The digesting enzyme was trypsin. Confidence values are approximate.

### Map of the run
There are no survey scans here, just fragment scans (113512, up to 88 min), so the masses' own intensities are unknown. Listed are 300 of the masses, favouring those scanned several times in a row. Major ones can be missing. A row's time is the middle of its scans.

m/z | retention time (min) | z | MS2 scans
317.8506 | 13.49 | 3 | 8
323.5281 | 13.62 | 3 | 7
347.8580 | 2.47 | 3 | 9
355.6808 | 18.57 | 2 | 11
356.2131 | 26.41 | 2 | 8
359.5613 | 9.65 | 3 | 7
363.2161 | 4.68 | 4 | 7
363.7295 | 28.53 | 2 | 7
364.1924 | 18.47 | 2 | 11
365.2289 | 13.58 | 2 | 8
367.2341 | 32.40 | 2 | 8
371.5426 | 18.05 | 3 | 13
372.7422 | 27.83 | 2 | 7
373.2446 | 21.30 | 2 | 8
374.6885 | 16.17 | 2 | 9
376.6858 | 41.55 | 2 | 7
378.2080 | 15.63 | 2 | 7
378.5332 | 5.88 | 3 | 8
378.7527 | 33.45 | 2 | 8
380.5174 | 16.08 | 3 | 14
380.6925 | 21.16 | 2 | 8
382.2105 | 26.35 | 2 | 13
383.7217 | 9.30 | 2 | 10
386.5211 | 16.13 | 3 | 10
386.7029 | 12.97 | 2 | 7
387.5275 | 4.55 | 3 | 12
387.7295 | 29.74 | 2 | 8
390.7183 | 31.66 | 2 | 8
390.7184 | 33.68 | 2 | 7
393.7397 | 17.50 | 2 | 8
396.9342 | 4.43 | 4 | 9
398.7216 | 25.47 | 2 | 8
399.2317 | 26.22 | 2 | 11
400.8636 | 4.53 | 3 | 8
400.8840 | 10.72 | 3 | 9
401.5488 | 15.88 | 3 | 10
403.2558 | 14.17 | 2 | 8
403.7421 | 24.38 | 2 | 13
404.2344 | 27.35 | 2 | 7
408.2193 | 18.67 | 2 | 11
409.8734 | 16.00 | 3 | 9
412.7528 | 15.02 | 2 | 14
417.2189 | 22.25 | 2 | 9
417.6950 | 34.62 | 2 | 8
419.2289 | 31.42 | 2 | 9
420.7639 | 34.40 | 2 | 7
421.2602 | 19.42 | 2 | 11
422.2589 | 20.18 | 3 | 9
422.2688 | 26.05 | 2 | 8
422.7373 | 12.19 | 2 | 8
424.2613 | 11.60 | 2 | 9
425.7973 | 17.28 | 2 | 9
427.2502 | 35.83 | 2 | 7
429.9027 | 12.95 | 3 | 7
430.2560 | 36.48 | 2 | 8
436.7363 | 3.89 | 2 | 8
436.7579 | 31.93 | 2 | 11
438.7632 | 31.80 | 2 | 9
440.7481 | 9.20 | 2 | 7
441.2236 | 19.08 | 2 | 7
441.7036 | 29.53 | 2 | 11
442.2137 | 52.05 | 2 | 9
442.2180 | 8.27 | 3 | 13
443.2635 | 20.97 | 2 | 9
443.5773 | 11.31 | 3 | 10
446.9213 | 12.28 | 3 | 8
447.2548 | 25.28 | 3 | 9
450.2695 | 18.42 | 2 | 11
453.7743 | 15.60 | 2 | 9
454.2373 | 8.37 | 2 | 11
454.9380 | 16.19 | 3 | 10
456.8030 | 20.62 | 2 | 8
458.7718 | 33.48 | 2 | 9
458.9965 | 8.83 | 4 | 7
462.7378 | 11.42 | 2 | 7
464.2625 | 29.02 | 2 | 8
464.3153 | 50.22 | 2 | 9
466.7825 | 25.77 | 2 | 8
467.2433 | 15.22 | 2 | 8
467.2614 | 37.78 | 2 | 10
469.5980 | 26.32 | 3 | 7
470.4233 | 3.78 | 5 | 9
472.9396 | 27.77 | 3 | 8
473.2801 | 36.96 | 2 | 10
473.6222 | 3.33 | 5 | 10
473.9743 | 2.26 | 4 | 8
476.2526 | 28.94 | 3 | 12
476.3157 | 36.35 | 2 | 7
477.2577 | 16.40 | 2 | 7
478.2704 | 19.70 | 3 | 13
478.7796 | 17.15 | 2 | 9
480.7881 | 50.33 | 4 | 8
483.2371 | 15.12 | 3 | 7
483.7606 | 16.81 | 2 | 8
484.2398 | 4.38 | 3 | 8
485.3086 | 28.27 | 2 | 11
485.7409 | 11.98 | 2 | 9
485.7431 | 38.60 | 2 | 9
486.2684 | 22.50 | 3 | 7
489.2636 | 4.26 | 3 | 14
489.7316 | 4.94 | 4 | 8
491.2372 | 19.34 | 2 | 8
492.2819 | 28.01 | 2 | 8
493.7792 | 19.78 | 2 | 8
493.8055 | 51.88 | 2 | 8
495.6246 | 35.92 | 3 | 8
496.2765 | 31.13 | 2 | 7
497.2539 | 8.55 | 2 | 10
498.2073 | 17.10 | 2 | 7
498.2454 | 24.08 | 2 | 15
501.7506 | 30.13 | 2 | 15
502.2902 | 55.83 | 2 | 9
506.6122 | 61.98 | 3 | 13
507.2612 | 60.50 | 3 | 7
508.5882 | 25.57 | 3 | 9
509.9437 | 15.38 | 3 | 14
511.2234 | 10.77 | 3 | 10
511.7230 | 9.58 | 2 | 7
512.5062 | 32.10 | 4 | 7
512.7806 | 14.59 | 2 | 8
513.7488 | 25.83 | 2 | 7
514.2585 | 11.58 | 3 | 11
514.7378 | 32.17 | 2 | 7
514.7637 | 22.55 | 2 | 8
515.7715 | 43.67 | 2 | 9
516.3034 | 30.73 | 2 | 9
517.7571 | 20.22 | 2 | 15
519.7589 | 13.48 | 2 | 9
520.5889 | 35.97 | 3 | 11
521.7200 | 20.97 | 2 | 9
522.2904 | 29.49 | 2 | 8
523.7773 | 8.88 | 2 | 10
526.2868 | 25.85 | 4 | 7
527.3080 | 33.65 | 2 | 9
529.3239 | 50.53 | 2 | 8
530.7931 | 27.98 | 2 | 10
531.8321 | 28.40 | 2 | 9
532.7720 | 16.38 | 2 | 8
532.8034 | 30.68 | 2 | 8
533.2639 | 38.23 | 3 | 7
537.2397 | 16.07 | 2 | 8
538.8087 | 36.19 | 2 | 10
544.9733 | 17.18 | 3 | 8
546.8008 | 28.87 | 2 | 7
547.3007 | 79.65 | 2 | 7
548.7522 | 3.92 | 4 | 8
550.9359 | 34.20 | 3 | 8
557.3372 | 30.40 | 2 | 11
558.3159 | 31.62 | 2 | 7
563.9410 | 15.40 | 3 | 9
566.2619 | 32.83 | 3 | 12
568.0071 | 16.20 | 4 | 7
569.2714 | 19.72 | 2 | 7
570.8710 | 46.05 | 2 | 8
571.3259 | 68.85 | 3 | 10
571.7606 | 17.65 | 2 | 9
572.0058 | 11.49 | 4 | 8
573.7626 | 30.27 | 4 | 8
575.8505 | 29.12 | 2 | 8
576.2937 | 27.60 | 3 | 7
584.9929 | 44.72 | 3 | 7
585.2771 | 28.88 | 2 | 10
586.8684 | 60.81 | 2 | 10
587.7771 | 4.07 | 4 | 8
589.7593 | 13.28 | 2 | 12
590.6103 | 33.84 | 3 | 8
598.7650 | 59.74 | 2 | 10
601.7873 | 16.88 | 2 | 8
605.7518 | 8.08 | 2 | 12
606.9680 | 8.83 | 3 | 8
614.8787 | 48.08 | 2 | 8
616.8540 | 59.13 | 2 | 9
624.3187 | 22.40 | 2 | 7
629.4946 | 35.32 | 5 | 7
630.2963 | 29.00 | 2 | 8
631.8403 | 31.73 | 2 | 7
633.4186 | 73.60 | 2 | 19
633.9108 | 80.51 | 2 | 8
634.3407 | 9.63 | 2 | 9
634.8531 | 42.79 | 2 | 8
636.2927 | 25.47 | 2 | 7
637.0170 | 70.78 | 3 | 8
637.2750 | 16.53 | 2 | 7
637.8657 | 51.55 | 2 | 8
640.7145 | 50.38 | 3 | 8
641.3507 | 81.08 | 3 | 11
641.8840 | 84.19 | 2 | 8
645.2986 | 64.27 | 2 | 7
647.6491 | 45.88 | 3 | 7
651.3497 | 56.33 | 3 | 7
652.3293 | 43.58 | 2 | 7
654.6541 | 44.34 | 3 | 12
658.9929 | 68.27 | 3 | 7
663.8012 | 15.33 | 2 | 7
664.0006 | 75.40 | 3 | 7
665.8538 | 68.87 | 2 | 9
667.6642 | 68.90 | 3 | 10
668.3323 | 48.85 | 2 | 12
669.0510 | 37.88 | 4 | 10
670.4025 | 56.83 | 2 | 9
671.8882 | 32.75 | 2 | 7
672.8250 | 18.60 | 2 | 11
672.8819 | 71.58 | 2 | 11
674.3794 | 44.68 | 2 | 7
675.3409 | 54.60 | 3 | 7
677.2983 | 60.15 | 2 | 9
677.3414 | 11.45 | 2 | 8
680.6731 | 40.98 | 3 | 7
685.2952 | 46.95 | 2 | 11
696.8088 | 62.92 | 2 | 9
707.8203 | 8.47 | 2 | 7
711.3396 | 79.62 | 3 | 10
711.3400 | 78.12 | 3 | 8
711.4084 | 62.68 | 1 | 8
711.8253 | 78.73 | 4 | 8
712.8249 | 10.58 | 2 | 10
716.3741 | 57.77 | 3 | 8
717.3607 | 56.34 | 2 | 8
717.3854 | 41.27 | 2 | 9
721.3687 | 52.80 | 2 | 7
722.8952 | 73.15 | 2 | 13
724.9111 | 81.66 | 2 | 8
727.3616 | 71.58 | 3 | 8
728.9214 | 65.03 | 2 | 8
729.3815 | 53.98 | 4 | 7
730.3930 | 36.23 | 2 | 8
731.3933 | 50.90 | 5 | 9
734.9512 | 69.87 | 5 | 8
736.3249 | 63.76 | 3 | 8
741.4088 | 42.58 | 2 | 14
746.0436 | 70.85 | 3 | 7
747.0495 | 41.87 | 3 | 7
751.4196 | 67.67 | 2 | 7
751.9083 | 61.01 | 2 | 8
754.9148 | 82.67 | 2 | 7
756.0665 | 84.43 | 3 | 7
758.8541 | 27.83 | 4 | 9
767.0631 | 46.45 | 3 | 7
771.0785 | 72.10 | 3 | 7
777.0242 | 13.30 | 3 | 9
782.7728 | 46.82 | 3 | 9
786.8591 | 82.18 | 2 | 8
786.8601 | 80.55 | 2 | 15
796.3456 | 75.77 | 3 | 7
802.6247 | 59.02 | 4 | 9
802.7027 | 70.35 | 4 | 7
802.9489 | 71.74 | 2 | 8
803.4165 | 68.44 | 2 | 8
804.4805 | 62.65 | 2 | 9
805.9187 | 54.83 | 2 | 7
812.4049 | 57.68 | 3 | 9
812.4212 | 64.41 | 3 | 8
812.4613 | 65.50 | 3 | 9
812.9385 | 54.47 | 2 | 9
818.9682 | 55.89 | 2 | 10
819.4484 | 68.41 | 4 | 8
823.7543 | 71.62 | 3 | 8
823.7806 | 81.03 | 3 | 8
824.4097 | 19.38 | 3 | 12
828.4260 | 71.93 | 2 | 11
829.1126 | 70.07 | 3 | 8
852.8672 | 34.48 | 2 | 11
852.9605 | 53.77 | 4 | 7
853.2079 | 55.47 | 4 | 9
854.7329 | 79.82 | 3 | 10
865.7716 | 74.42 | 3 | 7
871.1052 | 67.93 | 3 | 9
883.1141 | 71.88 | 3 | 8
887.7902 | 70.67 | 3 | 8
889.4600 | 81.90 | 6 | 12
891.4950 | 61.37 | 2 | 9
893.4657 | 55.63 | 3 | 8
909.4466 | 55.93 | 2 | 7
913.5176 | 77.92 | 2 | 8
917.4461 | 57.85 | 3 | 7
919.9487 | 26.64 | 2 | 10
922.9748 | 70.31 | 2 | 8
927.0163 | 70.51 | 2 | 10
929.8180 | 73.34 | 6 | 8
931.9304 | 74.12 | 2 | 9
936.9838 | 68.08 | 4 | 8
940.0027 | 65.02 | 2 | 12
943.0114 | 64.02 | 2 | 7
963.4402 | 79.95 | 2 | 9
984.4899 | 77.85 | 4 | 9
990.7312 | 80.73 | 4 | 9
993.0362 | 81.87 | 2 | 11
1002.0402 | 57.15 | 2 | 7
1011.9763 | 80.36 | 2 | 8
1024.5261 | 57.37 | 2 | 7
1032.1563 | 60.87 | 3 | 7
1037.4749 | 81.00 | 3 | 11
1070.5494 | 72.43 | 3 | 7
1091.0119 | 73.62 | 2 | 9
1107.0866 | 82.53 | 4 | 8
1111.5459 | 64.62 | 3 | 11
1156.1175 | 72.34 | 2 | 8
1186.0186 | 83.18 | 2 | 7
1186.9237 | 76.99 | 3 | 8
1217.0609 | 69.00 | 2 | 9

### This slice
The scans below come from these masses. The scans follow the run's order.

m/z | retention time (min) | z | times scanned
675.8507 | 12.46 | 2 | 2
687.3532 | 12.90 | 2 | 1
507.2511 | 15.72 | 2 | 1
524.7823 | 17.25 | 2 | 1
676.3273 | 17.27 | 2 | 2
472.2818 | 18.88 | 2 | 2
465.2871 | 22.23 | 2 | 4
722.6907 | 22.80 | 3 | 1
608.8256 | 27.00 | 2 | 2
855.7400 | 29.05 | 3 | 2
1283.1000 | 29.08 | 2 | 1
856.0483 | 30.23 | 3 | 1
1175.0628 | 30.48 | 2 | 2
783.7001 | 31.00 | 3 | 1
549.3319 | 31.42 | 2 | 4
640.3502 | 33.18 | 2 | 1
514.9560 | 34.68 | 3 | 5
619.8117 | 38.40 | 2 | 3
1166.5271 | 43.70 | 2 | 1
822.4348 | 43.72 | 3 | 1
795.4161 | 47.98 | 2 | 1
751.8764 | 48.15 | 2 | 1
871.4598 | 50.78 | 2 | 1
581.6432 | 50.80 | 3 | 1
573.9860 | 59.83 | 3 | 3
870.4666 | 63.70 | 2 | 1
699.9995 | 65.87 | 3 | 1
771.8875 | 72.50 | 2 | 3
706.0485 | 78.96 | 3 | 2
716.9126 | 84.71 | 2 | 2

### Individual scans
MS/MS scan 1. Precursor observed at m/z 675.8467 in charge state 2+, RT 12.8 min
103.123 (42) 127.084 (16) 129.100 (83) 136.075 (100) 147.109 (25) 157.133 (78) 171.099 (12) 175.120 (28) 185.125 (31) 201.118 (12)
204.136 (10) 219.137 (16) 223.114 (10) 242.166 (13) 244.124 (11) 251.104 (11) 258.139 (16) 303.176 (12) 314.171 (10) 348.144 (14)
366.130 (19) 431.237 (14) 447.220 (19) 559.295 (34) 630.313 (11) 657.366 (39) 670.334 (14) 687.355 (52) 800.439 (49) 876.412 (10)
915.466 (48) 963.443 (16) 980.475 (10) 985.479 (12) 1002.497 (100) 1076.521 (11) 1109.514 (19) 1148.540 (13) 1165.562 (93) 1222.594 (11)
Annotation: b7 876.412 | b8 963.443 | y8 980.475 | b9 1076.521 | y9 1109.514 | y10 1222.594
Peptide: KLENEFDSIQK
Probability: 0.90
Runners-up: none

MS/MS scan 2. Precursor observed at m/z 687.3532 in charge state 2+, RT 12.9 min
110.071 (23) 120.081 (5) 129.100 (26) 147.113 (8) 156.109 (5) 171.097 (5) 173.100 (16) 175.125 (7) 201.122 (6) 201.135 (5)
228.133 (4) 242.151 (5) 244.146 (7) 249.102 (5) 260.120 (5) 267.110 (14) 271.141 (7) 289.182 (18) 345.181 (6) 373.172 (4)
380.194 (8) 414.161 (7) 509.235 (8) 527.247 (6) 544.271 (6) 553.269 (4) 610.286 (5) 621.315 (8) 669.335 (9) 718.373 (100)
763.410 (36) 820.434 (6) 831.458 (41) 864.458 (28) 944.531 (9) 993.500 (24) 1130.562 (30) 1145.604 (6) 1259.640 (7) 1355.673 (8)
Annotation: immonium H 110.071 | immonium F 120.081 | b3 380.194 | b4 509.235 | y5 553.269 | b5 610.286 | y7 763.410 | y8 864.458 | y9 993.500 | y10 1130.562
Peptide: IEHETPLFGSSR via the M+1 peak
Probability: 0.85
Runners-up: something unlisted - 0.15

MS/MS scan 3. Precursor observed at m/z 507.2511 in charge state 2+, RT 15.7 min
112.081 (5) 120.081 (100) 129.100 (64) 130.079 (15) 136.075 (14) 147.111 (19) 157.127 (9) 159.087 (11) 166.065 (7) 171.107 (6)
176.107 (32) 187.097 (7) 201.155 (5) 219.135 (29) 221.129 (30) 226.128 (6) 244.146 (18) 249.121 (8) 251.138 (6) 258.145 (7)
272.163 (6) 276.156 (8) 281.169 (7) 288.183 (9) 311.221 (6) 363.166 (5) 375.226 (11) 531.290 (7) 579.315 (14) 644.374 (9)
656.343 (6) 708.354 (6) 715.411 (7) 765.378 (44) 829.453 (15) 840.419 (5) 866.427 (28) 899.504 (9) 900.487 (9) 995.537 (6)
Annotation: immonium F 120.081 | y1 147.111 | a2 221.129 | b2 249.121 | y2-18 258.145 | y2 276.156 | y3 375.226 | y5 579.315 | y6 708.354 | y7 765.378 | y8 866.427
Peptide: FTGEGFVEK
Probability: 0.99
Runners-up: none

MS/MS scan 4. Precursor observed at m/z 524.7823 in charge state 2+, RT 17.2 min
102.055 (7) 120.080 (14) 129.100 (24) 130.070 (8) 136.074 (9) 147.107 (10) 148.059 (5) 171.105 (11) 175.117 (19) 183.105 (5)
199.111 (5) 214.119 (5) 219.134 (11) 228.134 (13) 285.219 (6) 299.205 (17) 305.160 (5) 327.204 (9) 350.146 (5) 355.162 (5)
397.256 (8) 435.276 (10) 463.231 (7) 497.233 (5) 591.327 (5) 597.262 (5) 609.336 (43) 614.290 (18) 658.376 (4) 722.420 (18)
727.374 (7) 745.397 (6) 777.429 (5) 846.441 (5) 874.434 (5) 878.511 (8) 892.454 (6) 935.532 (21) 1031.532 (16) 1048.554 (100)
Annotation: immonium F 120.080 | y1 175.117 | y2-17 305.160 | y3 435.276 | b5-17 597.262 | b5 614.290 | b6 727.374 | y6 777.429 | b7 874.434 | y7 892.454 | prec 1048.554
Peptide: RDVQDIFR
Probability: 0.99
Runners-up: none

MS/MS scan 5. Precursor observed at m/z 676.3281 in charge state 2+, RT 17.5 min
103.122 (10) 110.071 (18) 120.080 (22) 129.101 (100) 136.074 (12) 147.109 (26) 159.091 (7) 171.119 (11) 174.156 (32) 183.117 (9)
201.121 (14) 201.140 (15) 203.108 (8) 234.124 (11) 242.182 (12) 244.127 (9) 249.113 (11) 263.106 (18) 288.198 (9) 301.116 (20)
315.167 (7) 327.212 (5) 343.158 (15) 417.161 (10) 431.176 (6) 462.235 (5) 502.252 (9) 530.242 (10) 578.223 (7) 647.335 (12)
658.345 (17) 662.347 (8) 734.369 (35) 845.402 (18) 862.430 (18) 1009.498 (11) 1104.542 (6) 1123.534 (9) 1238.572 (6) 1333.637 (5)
Annotation: immonium F 120.080 | y1-18 129.101 | a2 201.121 | int(NDA) 301.116 | a3 315.167 | b3 343.158 | y6 647.335 | y7 734.369 | y8-17 845.402 | y8 862.430 | y9 1009.498 | y10 1123.534 | y11 1238.572
Peptide: LDNFQSSLNDAK
Probability: 0.99
Runners-up: none

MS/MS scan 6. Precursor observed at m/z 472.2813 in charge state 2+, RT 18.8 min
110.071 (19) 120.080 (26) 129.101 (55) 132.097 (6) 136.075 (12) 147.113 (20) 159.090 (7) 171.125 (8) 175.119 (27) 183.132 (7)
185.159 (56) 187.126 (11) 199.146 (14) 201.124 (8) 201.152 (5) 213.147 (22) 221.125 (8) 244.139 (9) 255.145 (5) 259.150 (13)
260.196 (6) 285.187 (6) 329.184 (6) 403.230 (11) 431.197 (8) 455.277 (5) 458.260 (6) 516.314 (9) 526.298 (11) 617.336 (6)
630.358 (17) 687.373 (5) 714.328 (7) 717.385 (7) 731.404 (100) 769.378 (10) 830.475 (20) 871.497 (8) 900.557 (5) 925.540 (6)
Annotation: y1 175.119 | int(TNI) 329.184 | y3 403.230 | y4 516.314 | y5 630.358 | y6 731.404 | y7 830.475
Peptide: IVTNIIDR
Probability: 0.99
Runners-up: none

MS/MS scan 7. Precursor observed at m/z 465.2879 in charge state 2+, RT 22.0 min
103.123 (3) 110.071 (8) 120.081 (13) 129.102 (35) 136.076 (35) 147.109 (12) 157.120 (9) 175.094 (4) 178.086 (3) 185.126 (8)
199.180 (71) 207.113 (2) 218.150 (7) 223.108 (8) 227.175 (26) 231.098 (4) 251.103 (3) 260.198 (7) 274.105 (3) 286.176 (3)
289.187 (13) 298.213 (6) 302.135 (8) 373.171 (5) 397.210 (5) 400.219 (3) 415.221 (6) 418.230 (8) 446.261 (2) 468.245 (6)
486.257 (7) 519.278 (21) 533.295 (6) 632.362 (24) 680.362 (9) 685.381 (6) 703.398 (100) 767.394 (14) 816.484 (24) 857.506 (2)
Annotation: y1-18 129.102 | a2 199.180 | y2 218.150 | b2 227.175 | int(TE) 231.098 | int(ALT) 286.176 | y3 289.187 | b3 298.213 | int(TEA) 302.135 | int(TEAA) 373.171 | y4-18 400.219 | int(ALTE) 415.221 | y4 418.230 | y5 519.278 | y6 632.362 | y7 703.398 | y8 816.484
Peptide: LLALTEAAK
Probability: 0.99
Runners-up: none
Another precursor seems to contribute: YSFSADLK (2+, m/z 465.73): b2 251.103 | y2 260.198 | y4 446.261 | y5 533.295 | y6 680.362 | y7 767.394

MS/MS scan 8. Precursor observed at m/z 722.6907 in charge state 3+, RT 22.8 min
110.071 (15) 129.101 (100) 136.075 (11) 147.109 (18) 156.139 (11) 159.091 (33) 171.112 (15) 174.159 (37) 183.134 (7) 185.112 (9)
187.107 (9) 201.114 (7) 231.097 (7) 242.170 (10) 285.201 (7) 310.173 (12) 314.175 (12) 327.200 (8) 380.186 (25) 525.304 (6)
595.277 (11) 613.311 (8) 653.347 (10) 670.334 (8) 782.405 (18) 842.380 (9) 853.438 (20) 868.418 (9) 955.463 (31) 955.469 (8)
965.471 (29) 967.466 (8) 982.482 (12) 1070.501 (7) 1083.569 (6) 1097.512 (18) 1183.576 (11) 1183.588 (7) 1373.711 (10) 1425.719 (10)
Annotation: immonium H 110.071 | y1-18 129.101 | immonium Y 136.075 | b2 171.112 | y4 525.304 | b6 613.311 | b7 670.334 | y6 782.405 | y7 853.438 | b10 955.463 | y8 982.482 | y9 1097.512 | b12 1183.576
Peptide: LGAAHYGLGDLDEAEQSYKK via the M+1 peak
Probability: 0.90
Runners-up: none

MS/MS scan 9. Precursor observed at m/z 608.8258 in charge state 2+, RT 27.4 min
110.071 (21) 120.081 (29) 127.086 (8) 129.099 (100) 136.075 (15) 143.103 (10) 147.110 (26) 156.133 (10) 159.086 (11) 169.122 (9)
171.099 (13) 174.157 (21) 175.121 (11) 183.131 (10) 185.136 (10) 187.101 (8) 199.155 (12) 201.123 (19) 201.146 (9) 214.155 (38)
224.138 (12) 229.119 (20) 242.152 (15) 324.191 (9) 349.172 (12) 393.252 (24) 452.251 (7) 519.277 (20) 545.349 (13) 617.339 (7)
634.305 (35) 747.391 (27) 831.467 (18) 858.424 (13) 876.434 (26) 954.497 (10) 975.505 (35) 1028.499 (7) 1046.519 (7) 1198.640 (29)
Annotation: y1 147.110 | a2 214.155 | b2-18 224.138 | b2 242.152 | b3-17 324.191 | y3 349.172 | b4-18 452.251 | y5 519.277 | y6 634.305 | y7 747.391 | y8-18 858.424 | y8 876.434 | y9 975.505
Peptide: QIVELN[Deamidated]GLSDK
Probability: 0.99
Runners-up: none

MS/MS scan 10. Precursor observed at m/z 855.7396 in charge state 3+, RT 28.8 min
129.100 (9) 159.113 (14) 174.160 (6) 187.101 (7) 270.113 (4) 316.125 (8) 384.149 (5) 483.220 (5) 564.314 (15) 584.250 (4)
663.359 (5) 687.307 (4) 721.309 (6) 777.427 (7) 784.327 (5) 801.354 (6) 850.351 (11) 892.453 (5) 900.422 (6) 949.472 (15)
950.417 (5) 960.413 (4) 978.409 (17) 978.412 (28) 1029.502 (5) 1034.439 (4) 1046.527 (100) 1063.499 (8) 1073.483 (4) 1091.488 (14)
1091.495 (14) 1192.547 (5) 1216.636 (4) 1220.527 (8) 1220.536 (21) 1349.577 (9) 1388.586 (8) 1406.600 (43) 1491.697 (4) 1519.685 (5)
Annotation: a2 159.113 | int(PGDN) 384.149 | int(PGDNV) 483.220 | y5 564.314 | b5 584.250 | b6 721.309 | y7 777.427 | b7 850.351 | y8 892.453 | y9 949.472 | a8 950.417 | b8 978.409 | y10-17 1029.502 | y10 1046.527 | a9 1063.499 | b9-18 1073.483 | b9 1091.495 | a10 1192.547 | y12 1216.636 | b10 1220.536 | b11 1349.577 | b12-18 1388.586 | b12 1406.600 | a13 1491.697 | b13 1519.685
Peptide: SVEMHHEQLEEGLPGDNVGFNVK
Probability: 0.99
Runners-up: none

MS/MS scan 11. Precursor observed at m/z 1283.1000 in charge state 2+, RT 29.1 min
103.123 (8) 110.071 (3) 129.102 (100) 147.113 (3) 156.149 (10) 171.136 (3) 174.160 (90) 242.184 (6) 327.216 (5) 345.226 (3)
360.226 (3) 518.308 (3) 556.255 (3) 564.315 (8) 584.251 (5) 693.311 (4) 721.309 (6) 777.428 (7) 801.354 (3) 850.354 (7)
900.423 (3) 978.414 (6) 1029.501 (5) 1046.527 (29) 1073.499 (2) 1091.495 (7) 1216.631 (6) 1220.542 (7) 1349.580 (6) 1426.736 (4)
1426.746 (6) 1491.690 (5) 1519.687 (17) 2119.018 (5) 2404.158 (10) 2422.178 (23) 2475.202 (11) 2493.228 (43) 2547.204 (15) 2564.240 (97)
The same neutral mass as scan 10, in a different charge state and at about the same time. Recurring here: that scan's b9, b10, b11, b13, y5, y7, y10 and y12.
Annotation: immonium H 110.071 | y1-18 129.102 | y1 147.113 | y3 360.226 | a5 556.255 | y5 564.315 | b5 584.251 | a6 693.311 | b6 721.309 | y7 777.428 | b7 850.354 | b8 978.414 | y10-17 1029.501 | y10 1046.527 | b9-18 1073.499 | b9 1091.495 | y12 1216.631 | b10 1220.542 | b11 1349.580 | a13 1491.690 | b13 1519.687 | y19 2119.018
Peptide: SVEMHHEQLEEGLPGDNVGFNVK
Probability: 0.99
Runners-up: none

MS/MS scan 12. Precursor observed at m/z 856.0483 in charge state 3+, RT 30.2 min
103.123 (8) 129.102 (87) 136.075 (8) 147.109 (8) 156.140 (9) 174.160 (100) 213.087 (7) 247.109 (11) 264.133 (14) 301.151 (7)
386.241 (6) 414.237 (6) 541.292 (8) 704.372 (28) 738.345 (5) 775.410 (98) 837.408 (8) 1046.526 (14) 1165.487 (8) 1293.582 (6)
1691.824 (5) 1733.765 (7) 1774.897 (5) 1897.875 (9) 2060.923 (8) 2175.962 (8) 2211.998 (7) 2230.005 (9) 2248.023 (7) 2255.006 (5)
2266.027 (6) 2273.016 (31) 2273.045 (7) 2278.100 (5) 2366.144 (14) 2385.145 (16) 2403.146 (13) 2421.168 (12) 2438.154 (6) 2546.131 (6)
Annotation: y1-18 129.102 | immonium Y 136.075 | a2 264.133 | y11 1165.487 | y12 1293.582 | y17 1897.875 | y18 2060.923 | y19 2175.962 | y20-18 2255.006 | y20 2273.016
Peptide: QYPDYYAEQIKDEEEASAEASK via the M+2 peak
Probability: 0.90
Runners-up: none

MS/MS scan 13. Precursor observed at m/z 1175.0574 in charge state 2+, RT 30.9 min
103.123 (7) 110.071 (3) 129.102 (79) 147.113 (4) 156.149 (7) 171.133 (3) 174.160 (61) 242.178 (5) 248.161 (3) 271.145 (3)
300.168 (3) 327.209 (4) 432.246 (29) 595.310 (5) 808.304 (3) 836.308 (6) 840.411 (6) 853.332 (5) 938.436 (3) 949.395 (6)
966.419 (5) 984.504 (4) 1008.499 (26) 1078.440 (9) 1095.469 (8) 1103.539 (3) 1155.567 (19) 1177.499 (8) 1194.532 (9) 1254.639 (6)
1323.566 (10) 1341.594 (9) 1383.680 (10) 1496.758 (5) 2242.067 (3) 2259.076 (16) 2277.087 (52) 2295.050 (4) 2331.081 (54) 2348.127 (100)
Annotation: immonium H 110.071 | y1-18 129.102 | y1 147.113 | y2 248.161 | y4 432.246 | y5 595.310 | b7-17 836.308 | y8 840.411 | b7 853.332 | b8-17 949.395 | b8 966.419 | y10 1008.499 | b9-17 1078.440 | b9 1095.469 | y11 1155.567 | b10-17 1177.499 | b10 1194.532 | y12 1254.639 | b11 1341.594 | y13 1383.680 | y14 1496.758
Peptide: QVEDEDHLEVFPAGSTYPSTK
Probability: 0.90
Runners-up: none

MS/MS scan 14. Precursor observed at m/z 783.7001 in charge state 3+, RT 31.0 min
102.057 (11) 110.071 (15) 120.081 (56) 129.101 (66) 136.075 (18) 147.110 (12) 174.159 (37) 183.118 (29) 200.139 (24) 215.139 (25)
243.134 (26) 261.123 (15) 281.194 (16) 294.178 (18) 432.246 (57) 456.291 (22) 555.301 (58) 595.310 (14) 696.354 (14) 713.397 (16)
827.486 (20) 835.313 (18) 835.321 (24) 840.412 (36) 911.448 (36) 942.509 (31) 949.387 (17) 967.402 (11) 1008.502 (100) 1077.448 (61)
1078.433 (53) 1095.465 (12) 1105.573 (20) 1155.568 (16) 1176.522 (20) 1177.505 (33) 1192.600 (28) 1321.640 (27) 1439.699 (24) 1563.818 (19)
Same neutral mass as scan 13, in a different charge state and at about the same time. The peaks in common include that scan's b9, y4, y5, y8, y10 and y11.
Annotation: immonium E 102.057 | immonium H 110.071 | immonium F 120.081 | y1-18 129.101 | immonium Y 136.075 | a2 200.139 | int(LE-28) 215.139 | int(LE) 243.134 | int(YP) 261.123 | y4 432.246 | y5 595.310 | y6 696.354 | b7-18 835.321 | y8 840.412 | y9 911.448 | b8-17 949.387 | y10 1008.502 | b9-18 1077.448 | b9-17 1078.433 | b9 1095.465 | y11 1155.568 | b10-18 1176.522 | b10-17 1177.505
Peptide: QVEDEDHLEVFPAGSTYPSTK
Probability: 0.90
Runners-up: none

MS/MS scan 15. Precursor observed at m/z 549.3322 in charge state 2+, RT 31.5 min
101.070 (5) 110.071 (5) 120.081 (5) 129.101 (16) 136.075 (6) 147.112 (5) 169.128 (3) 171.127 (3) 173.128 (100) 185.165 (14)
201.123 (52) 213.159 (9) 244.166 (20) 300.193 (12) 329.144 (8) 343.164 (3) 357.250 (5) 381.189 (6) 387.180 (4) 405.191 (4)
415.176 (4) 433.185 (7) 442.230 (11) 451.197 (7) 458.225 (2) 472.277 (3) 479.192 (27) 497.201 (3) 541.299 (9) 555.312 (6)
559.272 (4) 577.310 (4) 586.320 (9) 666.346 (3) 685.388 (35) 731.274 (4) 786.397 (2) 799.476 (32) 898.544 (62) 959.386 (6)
Annotation: y1-18 129.101 | y1 147.112 | a2 173.128 | int(VI-28) 185.165 | b2 201.123 | int(VI) 213.159 | y2 244.166 | b3 300.193 | int(VND) 329.144 | int(NDL) 343.164 | y3 357.250 | int(IVND) 442.230 | y4 472.277 | y5 586.320 | y6 685.388
Peptide: TVVIVNDLPK
Probability: 0.99
Runners-up: none

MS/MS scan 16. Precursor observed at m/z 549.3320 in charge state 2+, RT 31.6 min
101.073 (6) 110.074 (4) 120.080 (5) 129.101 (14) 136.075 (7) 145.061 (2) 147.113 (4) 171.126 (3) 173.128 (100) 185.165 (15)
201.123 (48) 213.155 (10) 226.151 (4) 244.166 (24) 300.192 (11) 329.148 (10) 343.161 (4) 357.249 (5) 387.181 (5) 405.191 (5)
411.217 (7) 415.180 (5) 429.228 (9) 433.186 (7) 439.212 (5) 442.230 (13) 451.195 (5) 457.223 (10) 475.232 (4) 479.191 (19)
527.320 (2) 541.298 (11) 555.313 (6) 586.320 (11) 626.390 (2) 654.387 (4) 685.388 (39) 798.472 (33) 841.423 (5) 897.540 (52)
Same precursor as scan 15 and at about the same time. Shared peaks include scan 15's b2, b3, y1, y2, y3, y5 and y6.
Annotation: y1-18 129.101 | y1 147.113 | a2 173.128 | b2 201.123 | y2 244.166 | b3 300.192 | int(VND) 329.148 | int(NDL) 343.161 | y3 357.249 | int(IVND) 442.230 | y5 586.320 | b6 626.390 | y6 685.388 | y7 798.472 | y8 897.540
Peptide: TVVIVNDLPK
Probability: 0.99
Runners-up: none

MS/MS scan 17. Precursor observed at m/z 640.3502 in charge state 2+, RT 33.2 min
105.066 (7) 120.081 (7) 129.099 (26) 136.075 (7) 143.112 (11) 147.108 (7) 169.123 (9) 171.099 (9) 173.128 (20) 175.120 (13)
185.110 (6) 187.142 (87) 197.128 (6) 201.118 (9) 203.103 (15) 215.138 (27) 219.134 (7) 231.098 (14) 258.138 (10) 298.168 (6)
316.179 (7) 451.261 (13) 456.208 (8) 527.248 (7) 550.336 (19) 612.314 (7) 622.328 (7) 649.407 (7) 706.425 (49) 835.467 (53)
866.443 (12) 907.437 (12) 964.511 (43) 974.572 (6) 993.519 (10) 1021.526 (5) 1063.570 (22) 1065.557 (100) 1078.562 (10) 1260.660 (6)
Annotation: immonium Y 136.075 | y1 175.120 | a2 187.142 | b2-18 197.128 | int(TE-28) 203.103 | b2 215.138 | int(TE) 231.098 | y3 451.261 | y4 550.336 | y5 649.407 | y6 706.425 | y7 835.467 | y8 964.511 | y9 1065.557
Peptide: TLTEEGVVYLR
Probability: 0.99
Runners-up: none

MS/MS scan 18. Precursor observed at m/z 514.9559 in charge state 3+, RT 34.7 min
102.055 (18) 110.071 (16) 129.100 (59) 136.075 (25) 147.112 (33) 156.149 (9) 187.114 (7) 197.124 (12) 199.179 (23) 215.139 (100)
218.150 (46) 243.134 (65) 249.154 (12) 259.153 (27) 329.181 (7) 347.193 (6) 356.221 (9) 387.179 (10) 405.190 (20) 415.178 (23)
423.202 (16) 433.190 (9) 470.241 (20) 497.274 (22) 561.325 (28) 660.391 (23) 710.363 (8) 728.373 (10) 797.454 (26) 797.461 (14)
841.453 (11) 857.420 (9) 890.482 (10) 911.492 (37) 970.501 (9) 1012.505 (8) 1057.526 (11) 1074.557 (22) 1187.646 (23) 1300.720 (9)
Annotation: immonium E 102.055 | immonium H 110.071 | immonium Y 136.075 | y1 147.112 | a2 215.139 | y2 218.150 | b2 243.134 | y3-18 329.181 | y3 347.193 | b3 356.221 | y5 561.325 | y6 660.391 | y7 797.454 | y8 911.492 | y9-17 1057.526 | y9 1074.557 | y10 1187.646 | y11 1300.720
Peptide: IEILYNHVTLEAK
Probability: 0.99
Runners-up: none

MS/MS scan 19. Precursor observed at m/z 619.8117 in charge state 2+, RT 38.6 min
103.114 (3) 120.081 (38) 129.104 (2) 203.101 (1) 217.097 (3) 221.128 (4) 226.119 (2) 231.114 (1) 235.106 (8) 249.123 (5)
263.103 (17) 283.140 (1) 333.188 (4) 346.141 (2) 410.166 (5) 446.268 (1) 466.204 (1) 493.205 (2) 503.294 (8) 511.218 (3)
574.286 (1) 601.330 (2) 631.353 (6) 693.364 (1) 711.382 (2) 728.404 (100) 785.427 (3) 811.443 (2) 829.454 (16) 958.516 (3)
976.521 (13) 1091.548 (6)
Annotation: immonium F 120.081 | int(FT-28) 221.128 | int(PQ) 226.119 | int(FT-18) 231.114 | a2 235.106 | int(FT) 249.123 | b2 263.103 | int(PQG) 283.140 | y3 333.188 | y4 446.268 | b4-18 493.205 | y5 503.294 | b4 511.218 | y6 631.353 | y7-17 711.382 | y7 728.404 | y8-18 811.443 | y8 829.454 | y9-18 958.516 | y9 976.521 | y10 1091.548
Peptide: FDFTPQGIASR
Probability: 0.99
Runners-up: none

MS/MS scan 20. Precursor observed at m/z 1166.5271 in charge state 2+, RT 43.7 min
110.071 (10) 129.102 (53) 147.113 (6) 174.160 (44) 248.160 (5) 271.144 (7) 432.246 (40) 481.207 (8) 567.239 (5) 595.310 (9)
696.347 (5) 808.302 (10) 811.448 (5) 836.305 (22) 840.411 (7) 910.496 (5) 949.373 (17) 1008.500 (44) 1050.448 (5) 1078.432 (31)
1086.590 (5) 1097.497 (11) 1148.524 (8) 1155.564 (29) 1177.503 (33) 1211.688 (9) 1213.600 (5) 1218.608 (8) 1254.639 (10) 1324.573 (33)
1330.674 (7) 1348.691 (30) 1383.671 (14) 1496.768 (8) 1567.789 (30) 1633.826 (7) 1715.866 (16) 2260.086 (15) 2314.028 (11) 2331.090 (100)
Relative to scan 14, the neutral mass is about 17.04 Da lighter. Shared peaks include that scan's y4, y5, y8, y10 and y11. Shifted by that mass: scan 14's b9 to 1078.432.
Annotation: immonium H 110.071 | y1-18 129.102 | y1 147.113 | y2 248.160 | y4 432.246 | y5 595.310 | b7 836.305 | y8 840.411 | y10 1008.500 | b9 1078.432 | y11 1155.564 | b10 1177.503 | y12 1254.639 | b11 1324.573 | y13 1383.671 | y14 1496.768 | y15 1633.826
Peptide: [Gln->pyro-Glu]-QVEDEDHLEVFPAGSTYPSTK
Probability: 0.90
Runners-up: none

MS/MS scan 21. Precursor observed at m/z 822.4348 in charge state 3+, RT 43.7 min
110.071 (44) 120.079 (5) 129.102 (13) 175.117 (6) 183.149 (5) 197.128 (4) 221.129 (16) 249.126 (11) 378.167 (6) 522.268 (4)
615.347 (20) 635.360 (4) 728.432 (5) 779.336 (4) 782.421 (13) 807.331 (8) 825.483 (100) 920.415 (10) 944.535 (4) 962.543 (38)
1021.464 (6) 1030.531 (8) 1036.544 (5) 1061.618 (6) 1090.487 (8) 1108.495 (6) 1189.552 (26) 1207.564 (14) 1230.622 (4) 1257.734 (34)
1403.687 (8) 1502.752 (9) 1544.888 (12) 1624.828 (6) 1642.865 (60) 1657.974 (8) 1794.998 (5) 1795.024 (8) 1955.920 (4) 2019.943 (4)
Annotation: immonium H 110.071 | immonium F 120.079 | y1 175.117 | int(VP) 197.128 | a2 221.129 | b2 249.126 | b3 378.167 | y5 615.347 | y6 728.432 | a6 779.336 | b6 807.331 | y7 825.483 | b7 920.415 | y8-18 944.535 | y8 962.543 | b8 1021.464 | y9 1061.618 | b9-18 1090.487 | b9 1108.495 | b10-18 1189.552 | b10 1207.564 | y11 1257.734 | b12 1403.687 | b13 1502.752 | y14 1544.888 | y15 1657.974 | y16 1795.024
Peptide: TFEYEHLTSVPVVHPIPITER via the M+1 peak
Probability: 0.99
Runners-up: none

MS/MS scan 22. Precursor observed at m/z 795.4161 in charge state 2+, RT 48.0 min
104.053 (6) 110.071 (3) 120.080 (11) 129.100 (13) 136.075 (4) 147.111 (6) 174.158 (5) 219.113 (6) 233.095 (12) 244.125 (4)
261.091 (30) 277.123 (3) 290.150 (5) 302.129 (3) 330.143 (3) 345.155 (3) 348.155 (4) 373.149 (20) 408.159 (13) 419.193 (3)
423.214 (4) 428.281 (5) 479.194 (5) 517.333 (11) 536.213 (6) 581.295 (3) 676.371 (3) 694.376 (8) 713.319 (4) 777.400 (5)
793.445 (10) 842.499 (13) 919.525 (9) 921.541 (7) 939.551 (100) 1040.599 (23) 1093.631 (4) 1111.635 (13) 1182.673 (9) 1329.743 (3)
Annotation: immonium M 104.053 | immonium F 120.080 | y1 147.111 | int(FA) 219.113 | a2 233.095 | b2 261.091 | int(FAA) 290.150 | int(EFA-18) 330.143 | int(EFA) 348.155 | b3 408.159 | int(EFAA) 419.193 | b4 479.194 | y5 517.333 | int(PPIDGT) 581.295 | y8 842.499 | y9-18 921.541 | y9 939.551 | y10 1040.599 | y11-18 1093.631 | y11 1111.635 | y12 1182.673 | y13 1329.743
Peptide: MEFAATPPIDGTLVK
Probability: 0.99
Runners-up: none

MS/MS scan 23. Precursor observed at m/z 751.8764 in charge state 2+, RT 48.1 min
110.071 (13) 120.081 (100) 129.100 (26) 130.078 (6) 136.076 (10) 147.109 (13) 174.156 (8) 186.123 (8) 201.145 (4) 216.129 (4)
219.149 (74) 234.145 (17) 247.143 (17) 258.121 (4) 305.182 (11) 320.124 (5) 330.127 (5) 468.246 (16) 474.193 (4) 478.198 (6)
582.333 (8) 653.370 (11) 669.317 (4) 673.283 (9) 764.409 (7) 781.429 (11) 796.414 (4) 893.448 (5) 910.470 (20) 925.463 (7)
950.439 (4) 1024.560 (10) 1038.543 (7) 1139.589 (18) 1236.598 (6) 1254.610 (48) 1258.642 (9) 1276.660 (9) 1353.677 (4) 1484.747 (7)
Annotation: immonium H 110.071 | immonium F 120.081 | y2 234.145 | y7 796.414 | y8 925.463 | y9 1038.543 | y10 1139.589 | y11-18 1258.642 | y11 1276.660
Peptide: PEHTIESTFQVSK
Probability: 0.99
Runners-up: none

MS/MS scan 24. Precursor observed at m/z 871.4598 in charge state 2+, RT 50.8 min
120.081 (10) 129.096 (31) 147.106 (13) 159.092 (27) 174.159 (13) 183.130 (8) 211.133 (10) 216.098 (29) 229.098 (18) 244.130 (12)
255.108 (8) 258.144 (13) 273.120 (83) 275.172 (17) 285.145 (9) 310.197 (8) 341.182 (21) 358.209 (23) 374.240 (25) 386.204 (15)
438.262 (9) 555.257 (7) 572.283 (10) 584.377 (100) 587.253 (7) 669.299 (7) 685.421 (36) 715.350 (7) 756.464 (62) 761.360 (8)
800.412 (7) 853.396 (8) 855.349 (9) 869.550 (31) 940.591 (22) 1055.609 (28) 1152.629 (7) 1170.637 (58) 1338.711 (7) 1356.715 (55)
Annotation: immonium W 159.092 | b2 216.098 | b3-18 255.108 | y2-17 258.144 | b3 273.120 | y2 275.172 | a4 358.209 | y3 374.240 | b4 386.204 | b5-17 555.257 | b5 572.283 | y5 584.377 | b6-18 669.299 | y6 685.421 | y7 756.464 | y8 869.550 | y9 940.591 | y10 1055.609 | y11-18 1152.629 | y11 1170.637 | y12-18 1338.711 | y12 1356.715
Peptide: TNGLWDDAIATPIVQK
Probability: 0.99
Runners-up: none

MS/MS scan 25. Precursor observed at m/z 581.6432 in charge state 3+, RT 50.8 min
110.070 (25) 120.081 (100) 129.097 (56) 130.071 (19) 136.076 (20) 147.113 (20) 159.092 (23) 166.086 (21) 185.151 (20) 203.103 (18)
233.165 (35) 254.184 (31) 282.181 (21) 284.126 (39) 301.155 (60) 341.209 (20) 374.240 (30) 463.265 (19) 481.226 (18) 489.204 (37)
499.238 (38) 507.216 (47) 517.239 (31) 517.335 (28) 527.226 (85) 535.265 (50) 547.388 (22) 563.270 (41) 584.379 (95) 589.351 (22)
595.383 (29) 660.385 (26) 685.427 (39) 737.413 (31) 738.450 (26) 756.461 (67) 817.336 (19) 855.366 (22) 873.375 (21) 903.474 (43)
Annotation: y1 147.113 | immonium W 159.092 | y3 374.240 | y5 584.379 | y6 685.427 | y7-18 738.450 | y7 756.461 | b8-18 855.366 | b8 873.375
Peptide: TNGLWDDAIATPIVQK via the M+1 peak
Probability: 0.90
Runners-up: none

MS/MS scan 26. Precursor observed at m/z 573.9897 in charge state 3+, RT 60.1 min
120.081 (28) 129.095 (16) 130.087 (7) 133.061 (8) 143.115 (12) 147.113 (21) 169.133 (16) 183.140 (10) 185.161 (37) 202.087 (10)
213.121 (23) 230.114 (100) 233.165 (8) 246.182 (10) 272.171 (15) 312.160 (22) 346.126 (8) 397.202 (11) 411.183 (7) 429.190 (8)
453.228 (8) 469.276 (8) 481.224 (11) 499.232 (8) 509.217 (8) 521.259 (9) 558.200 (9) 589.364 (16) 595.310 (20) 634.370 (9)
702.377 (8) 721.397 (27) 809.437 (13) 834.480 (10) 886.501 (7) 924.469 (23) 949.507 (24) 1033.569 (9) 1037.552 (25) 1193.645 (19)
Annotation: y2 272.171 | y4 595.310 | y6 809.437 | y7 924.469 | y8 1037.552 | y10 1193.645
Peptide: IVNSLGVLDTIWHPR
Probability: 0.45
Runners-up: LVNSLGVLDTIWHPR - 0.45
Mass alone cannot separate the I and L versions.

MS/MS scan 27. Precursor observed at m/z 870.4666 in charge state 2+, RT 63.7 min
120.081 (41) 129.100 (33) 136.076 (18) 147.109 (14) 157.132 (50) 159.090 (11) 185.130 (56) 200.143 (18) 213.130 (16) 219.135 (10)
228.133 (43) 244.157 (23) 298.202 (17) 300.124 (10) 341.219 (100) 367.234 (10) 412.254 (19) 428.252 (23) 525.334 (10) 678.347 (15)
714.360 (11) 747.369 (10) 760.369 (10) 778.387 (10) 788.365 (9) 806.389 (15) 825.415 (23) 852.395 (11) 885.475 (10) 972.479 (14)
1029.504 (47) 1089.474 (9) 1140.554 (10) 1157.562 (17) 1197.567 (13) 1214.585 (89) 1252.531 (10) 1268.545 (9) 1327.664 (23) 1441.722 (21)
Annotation: immonium F 120.081 | immonium Y 136.076 | a2 157.132 | b2 185.130 | int(LN) 228.133 | y3 341.219 | b4 412.254 | y4 428.252 | b5 525.334 | y6 678.347 | y7 825.415 | y8 972.479 | y9 1029.504 | y10 1157.562 | y11-17 1197.567 | y11 1214.585 | y12 1327.664 | y13 1441.722
Peptide: AILNLGQGFFSYSPPK via the M+1 peak
Probability: 0.99
Runners-up: none

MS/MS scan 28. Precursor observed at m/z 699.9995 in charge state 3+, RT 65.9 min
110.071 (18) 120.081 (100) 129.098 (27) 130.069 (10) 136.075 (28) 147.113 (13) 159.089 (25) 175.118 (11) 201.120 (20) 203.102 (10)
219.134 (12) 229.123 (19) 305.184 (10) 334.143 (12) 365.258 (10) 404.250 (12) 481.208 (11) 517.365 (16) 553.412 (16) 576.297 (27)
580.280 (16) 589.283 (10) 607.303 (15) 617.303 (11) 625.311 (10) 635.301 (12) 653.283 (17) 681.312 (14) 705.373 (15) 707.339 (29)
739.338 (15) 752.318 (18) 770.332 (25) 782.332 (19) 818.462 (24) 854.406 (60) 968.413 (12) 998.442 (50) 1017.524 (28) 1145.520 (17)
Annotation: immonium H 110.071 | immonium F 120.081 | y1 147.113 | y3 305.184 | y4 404.250 | y6 576.297 | y7 707.339 | b7-18 752.318 | b7 770.332 | y8 854.406 | b9 998.442 | b10 1145.520
Peptide: THEDTSVLDFVFMGDVGTK
Probability: 0.99
Runners-up: none

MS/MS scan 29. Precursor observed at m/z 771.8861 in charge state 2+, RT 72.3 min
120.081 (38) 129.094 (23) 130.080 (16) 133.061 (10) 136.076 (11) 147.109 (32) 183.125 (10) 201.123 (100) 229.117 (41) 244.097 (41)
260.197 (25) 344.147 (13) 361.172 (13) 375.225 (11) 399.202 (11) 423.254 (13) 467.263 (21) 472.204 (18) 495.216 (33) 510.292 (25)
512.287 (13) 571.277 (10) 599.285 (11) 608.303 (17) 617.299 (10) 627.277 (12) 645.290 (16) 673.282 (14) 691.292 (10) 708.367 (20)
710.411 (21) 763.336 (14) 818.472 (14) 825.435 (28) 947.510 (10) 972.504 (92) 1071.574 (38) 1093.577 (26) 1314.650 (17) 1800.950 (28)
Annotation: immonium F 120.081 | immonium Y 136.076 | a2 201.123 | b2 229.117 | y2 260.197 | b3 344.147 | y3 423.254 | b4 472.204 | y4 510.292 | b5 571.277 | y6 710.411 | y7 825.435 | y8 972.504 | y9 1071.574 | y11 1314.650
Peptide: DIDQVFDSISYLK
Probability: 0.99
Runners-up: none

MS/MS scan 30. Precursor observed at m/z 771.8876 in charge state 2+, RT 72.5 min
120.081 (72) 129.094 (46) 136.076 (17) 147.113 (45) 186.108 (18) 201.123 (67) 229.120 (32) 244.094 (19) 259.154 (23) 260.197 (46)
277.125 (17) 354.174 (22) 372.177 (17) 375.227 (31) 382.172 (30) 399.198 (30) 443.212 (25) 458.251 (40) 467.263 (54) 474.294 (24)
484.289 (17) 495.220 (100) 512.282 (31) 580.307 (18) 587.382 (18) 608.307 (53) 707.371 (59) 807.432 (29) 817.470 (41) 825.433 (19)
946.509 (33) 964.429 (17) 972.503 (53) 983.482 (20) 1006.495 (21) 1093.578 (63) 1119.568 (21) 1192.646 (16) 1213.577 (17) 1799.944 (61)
The same precursor as scan 29 and at about the same time. Recurring here: scan 29's b2, y2, y7 and y8.
Annotation: immonium F 120.081 | immonium Y 136.076 | y1 147.113 | a2 201.123 | b2 229.120 | y2 260.197 | y7 825.433 | y8 972.503
Peptide: DIDQVFDSISYLK
Probability: 0.90
Runners-up: none
Another precursor seems to contribute: GAGNVIPPNADLVFETELVDIK (3+, m/z 771.08): b5 399.198 | y4 474.294 | b6 512.282 | y7 817.470 | y8 946.509 | b11 1006.495 | y9 1093.578 | y10 1192.646 | y16 1799.944

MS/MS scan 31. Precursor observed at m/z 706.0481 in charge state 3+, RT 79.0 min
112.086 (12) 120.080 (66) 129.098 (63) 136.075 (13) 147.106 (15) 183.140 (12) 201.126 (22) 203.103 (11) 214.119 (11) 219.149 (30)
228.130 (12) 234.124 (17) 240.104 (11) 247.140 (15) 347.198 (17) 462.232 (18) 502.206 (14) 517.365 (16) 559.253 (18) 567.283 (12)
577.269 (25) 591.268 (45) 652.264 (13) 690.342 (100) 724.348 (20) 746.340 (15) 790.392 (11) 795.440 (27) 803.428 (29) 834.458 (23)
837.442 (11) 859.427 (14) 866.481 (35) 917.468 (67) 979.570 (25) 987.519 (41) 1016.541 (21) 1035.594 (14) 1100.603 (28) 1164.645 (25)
Annotation: immonium R-17 112.086 | y4 462.232 | y5 591.268 | y6 690.342 | y7 803.428 | y8 917.468 | b9 987.519 | y9 1016.541 | b10 1100.603
Peptide: IKPGM[Oxidation]TLTEIVNIVEDATR
Probability: 0.90
Runners-up: none

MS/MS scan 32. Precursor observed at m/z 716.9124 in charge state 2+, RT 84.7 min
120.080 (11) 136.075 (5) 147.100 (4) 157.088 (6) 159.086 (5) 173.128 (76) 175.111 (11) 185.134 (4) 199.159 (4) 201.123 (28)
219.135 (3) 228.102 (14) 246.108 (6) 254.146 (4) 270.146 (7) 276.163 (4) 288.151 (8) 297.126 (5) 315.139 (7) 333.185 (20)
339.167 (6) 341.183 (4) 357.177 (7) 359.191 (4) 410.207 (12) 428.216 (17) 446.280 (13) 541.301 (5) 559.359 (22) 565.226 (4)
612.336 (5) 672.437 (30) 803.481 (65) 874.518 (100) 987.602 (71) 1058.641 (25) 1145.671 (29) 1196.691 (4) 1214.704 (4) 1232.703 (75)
Annotation: a2 173.128 | b2 201.123 | int(SSA) 246.108 | b3-18 270.146 | y2 276.163 | b3 288.151 | y3 333.185 | b4-18 357.177 | int(ISSA) 359.191 | b5-18 428.216 | b6-18 541.301 | y5 559.359 | b7-18 612.336 | y6 672.437 | y7 803.481 | y8 874.518 | y9 987.602 | y10 1058.641 | y11 1145.671 | y12-18 1214.704 | y12 1232.703
Peptide: SISSALAMILLGTR
Probability: 0.99
Runners-up: none

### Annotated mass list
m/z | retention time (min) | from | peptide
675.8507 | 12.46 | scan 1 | KLENEFDSIQK
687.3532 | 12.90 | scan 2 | IEHETPLFGSSR via the M+1 peak
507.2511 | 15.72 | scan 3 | FTGEGFVEK
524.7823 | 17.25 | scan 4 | RDVQDIFR
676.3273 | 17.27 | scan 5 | LDNFQSSLNDAK
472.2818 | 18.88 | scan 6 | IVTNIIDR
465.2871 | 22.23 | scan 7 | LLALTEAAK
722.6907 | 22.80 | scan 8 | LGAAHYGLGDLDEAEQSYKK via the M+1 peak
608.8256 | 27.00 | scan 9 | QIVELN[Deamidated]GLSDK
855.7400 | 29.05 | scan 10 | SVEMHHEQLEEGLPGDNVGFNVK
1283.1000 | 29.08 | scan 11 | SVEMHHEQLEEGLPGDNVGFNVK
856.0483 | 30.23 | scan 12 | QYPDYYAEQIKDEEEASAEASK via the M+2 peak
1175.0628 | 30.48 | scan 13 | QVEDEDHLEVFPAGSTYPSTK
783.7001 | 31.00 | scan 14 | QVEDEDHLEVFPAGSTYPSTK
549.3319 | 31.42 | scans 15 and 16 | TVVIVNDLPK
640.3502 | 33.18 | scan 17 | TLTEEGVVYLR
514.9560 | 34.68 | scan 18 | IEILYNHVTLEAK
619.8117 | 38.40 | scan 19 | FDFTPQGIASR
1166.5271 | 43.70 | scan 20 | [Gln->pyro-Glu]-QVEDEDHLEVFPAGSTYPSTK
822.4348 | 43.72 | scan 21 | TFEYEHLTSVPVVHPIPITER via the M+1 peak
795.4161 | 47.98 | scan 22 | MEFAATPPIDGTLVK
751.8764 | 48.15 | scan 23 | PEHTIESTFQVSK
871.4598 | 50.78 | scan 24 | TNGLWDDAIATPIVQK
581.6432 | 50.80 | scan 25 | TNGLWDDAIATPIVQK via the M+1 peak
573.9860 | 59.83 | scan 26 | IVNSLGVLDTIWHPR (I or L uncertain)
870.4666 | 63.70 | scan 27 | AILNLGQGFFSYSPPK via the M+1 peak
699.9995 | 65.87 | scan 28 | THEDTSVLDFVFMGDVGTK
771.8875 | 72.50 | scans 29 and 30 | DIDQVFDSISYLK
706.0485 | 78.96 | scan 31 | IKPGM[Oxidation]TLTEIVNIVEDATR
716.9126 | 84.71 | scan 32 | SISSALAMILLGTR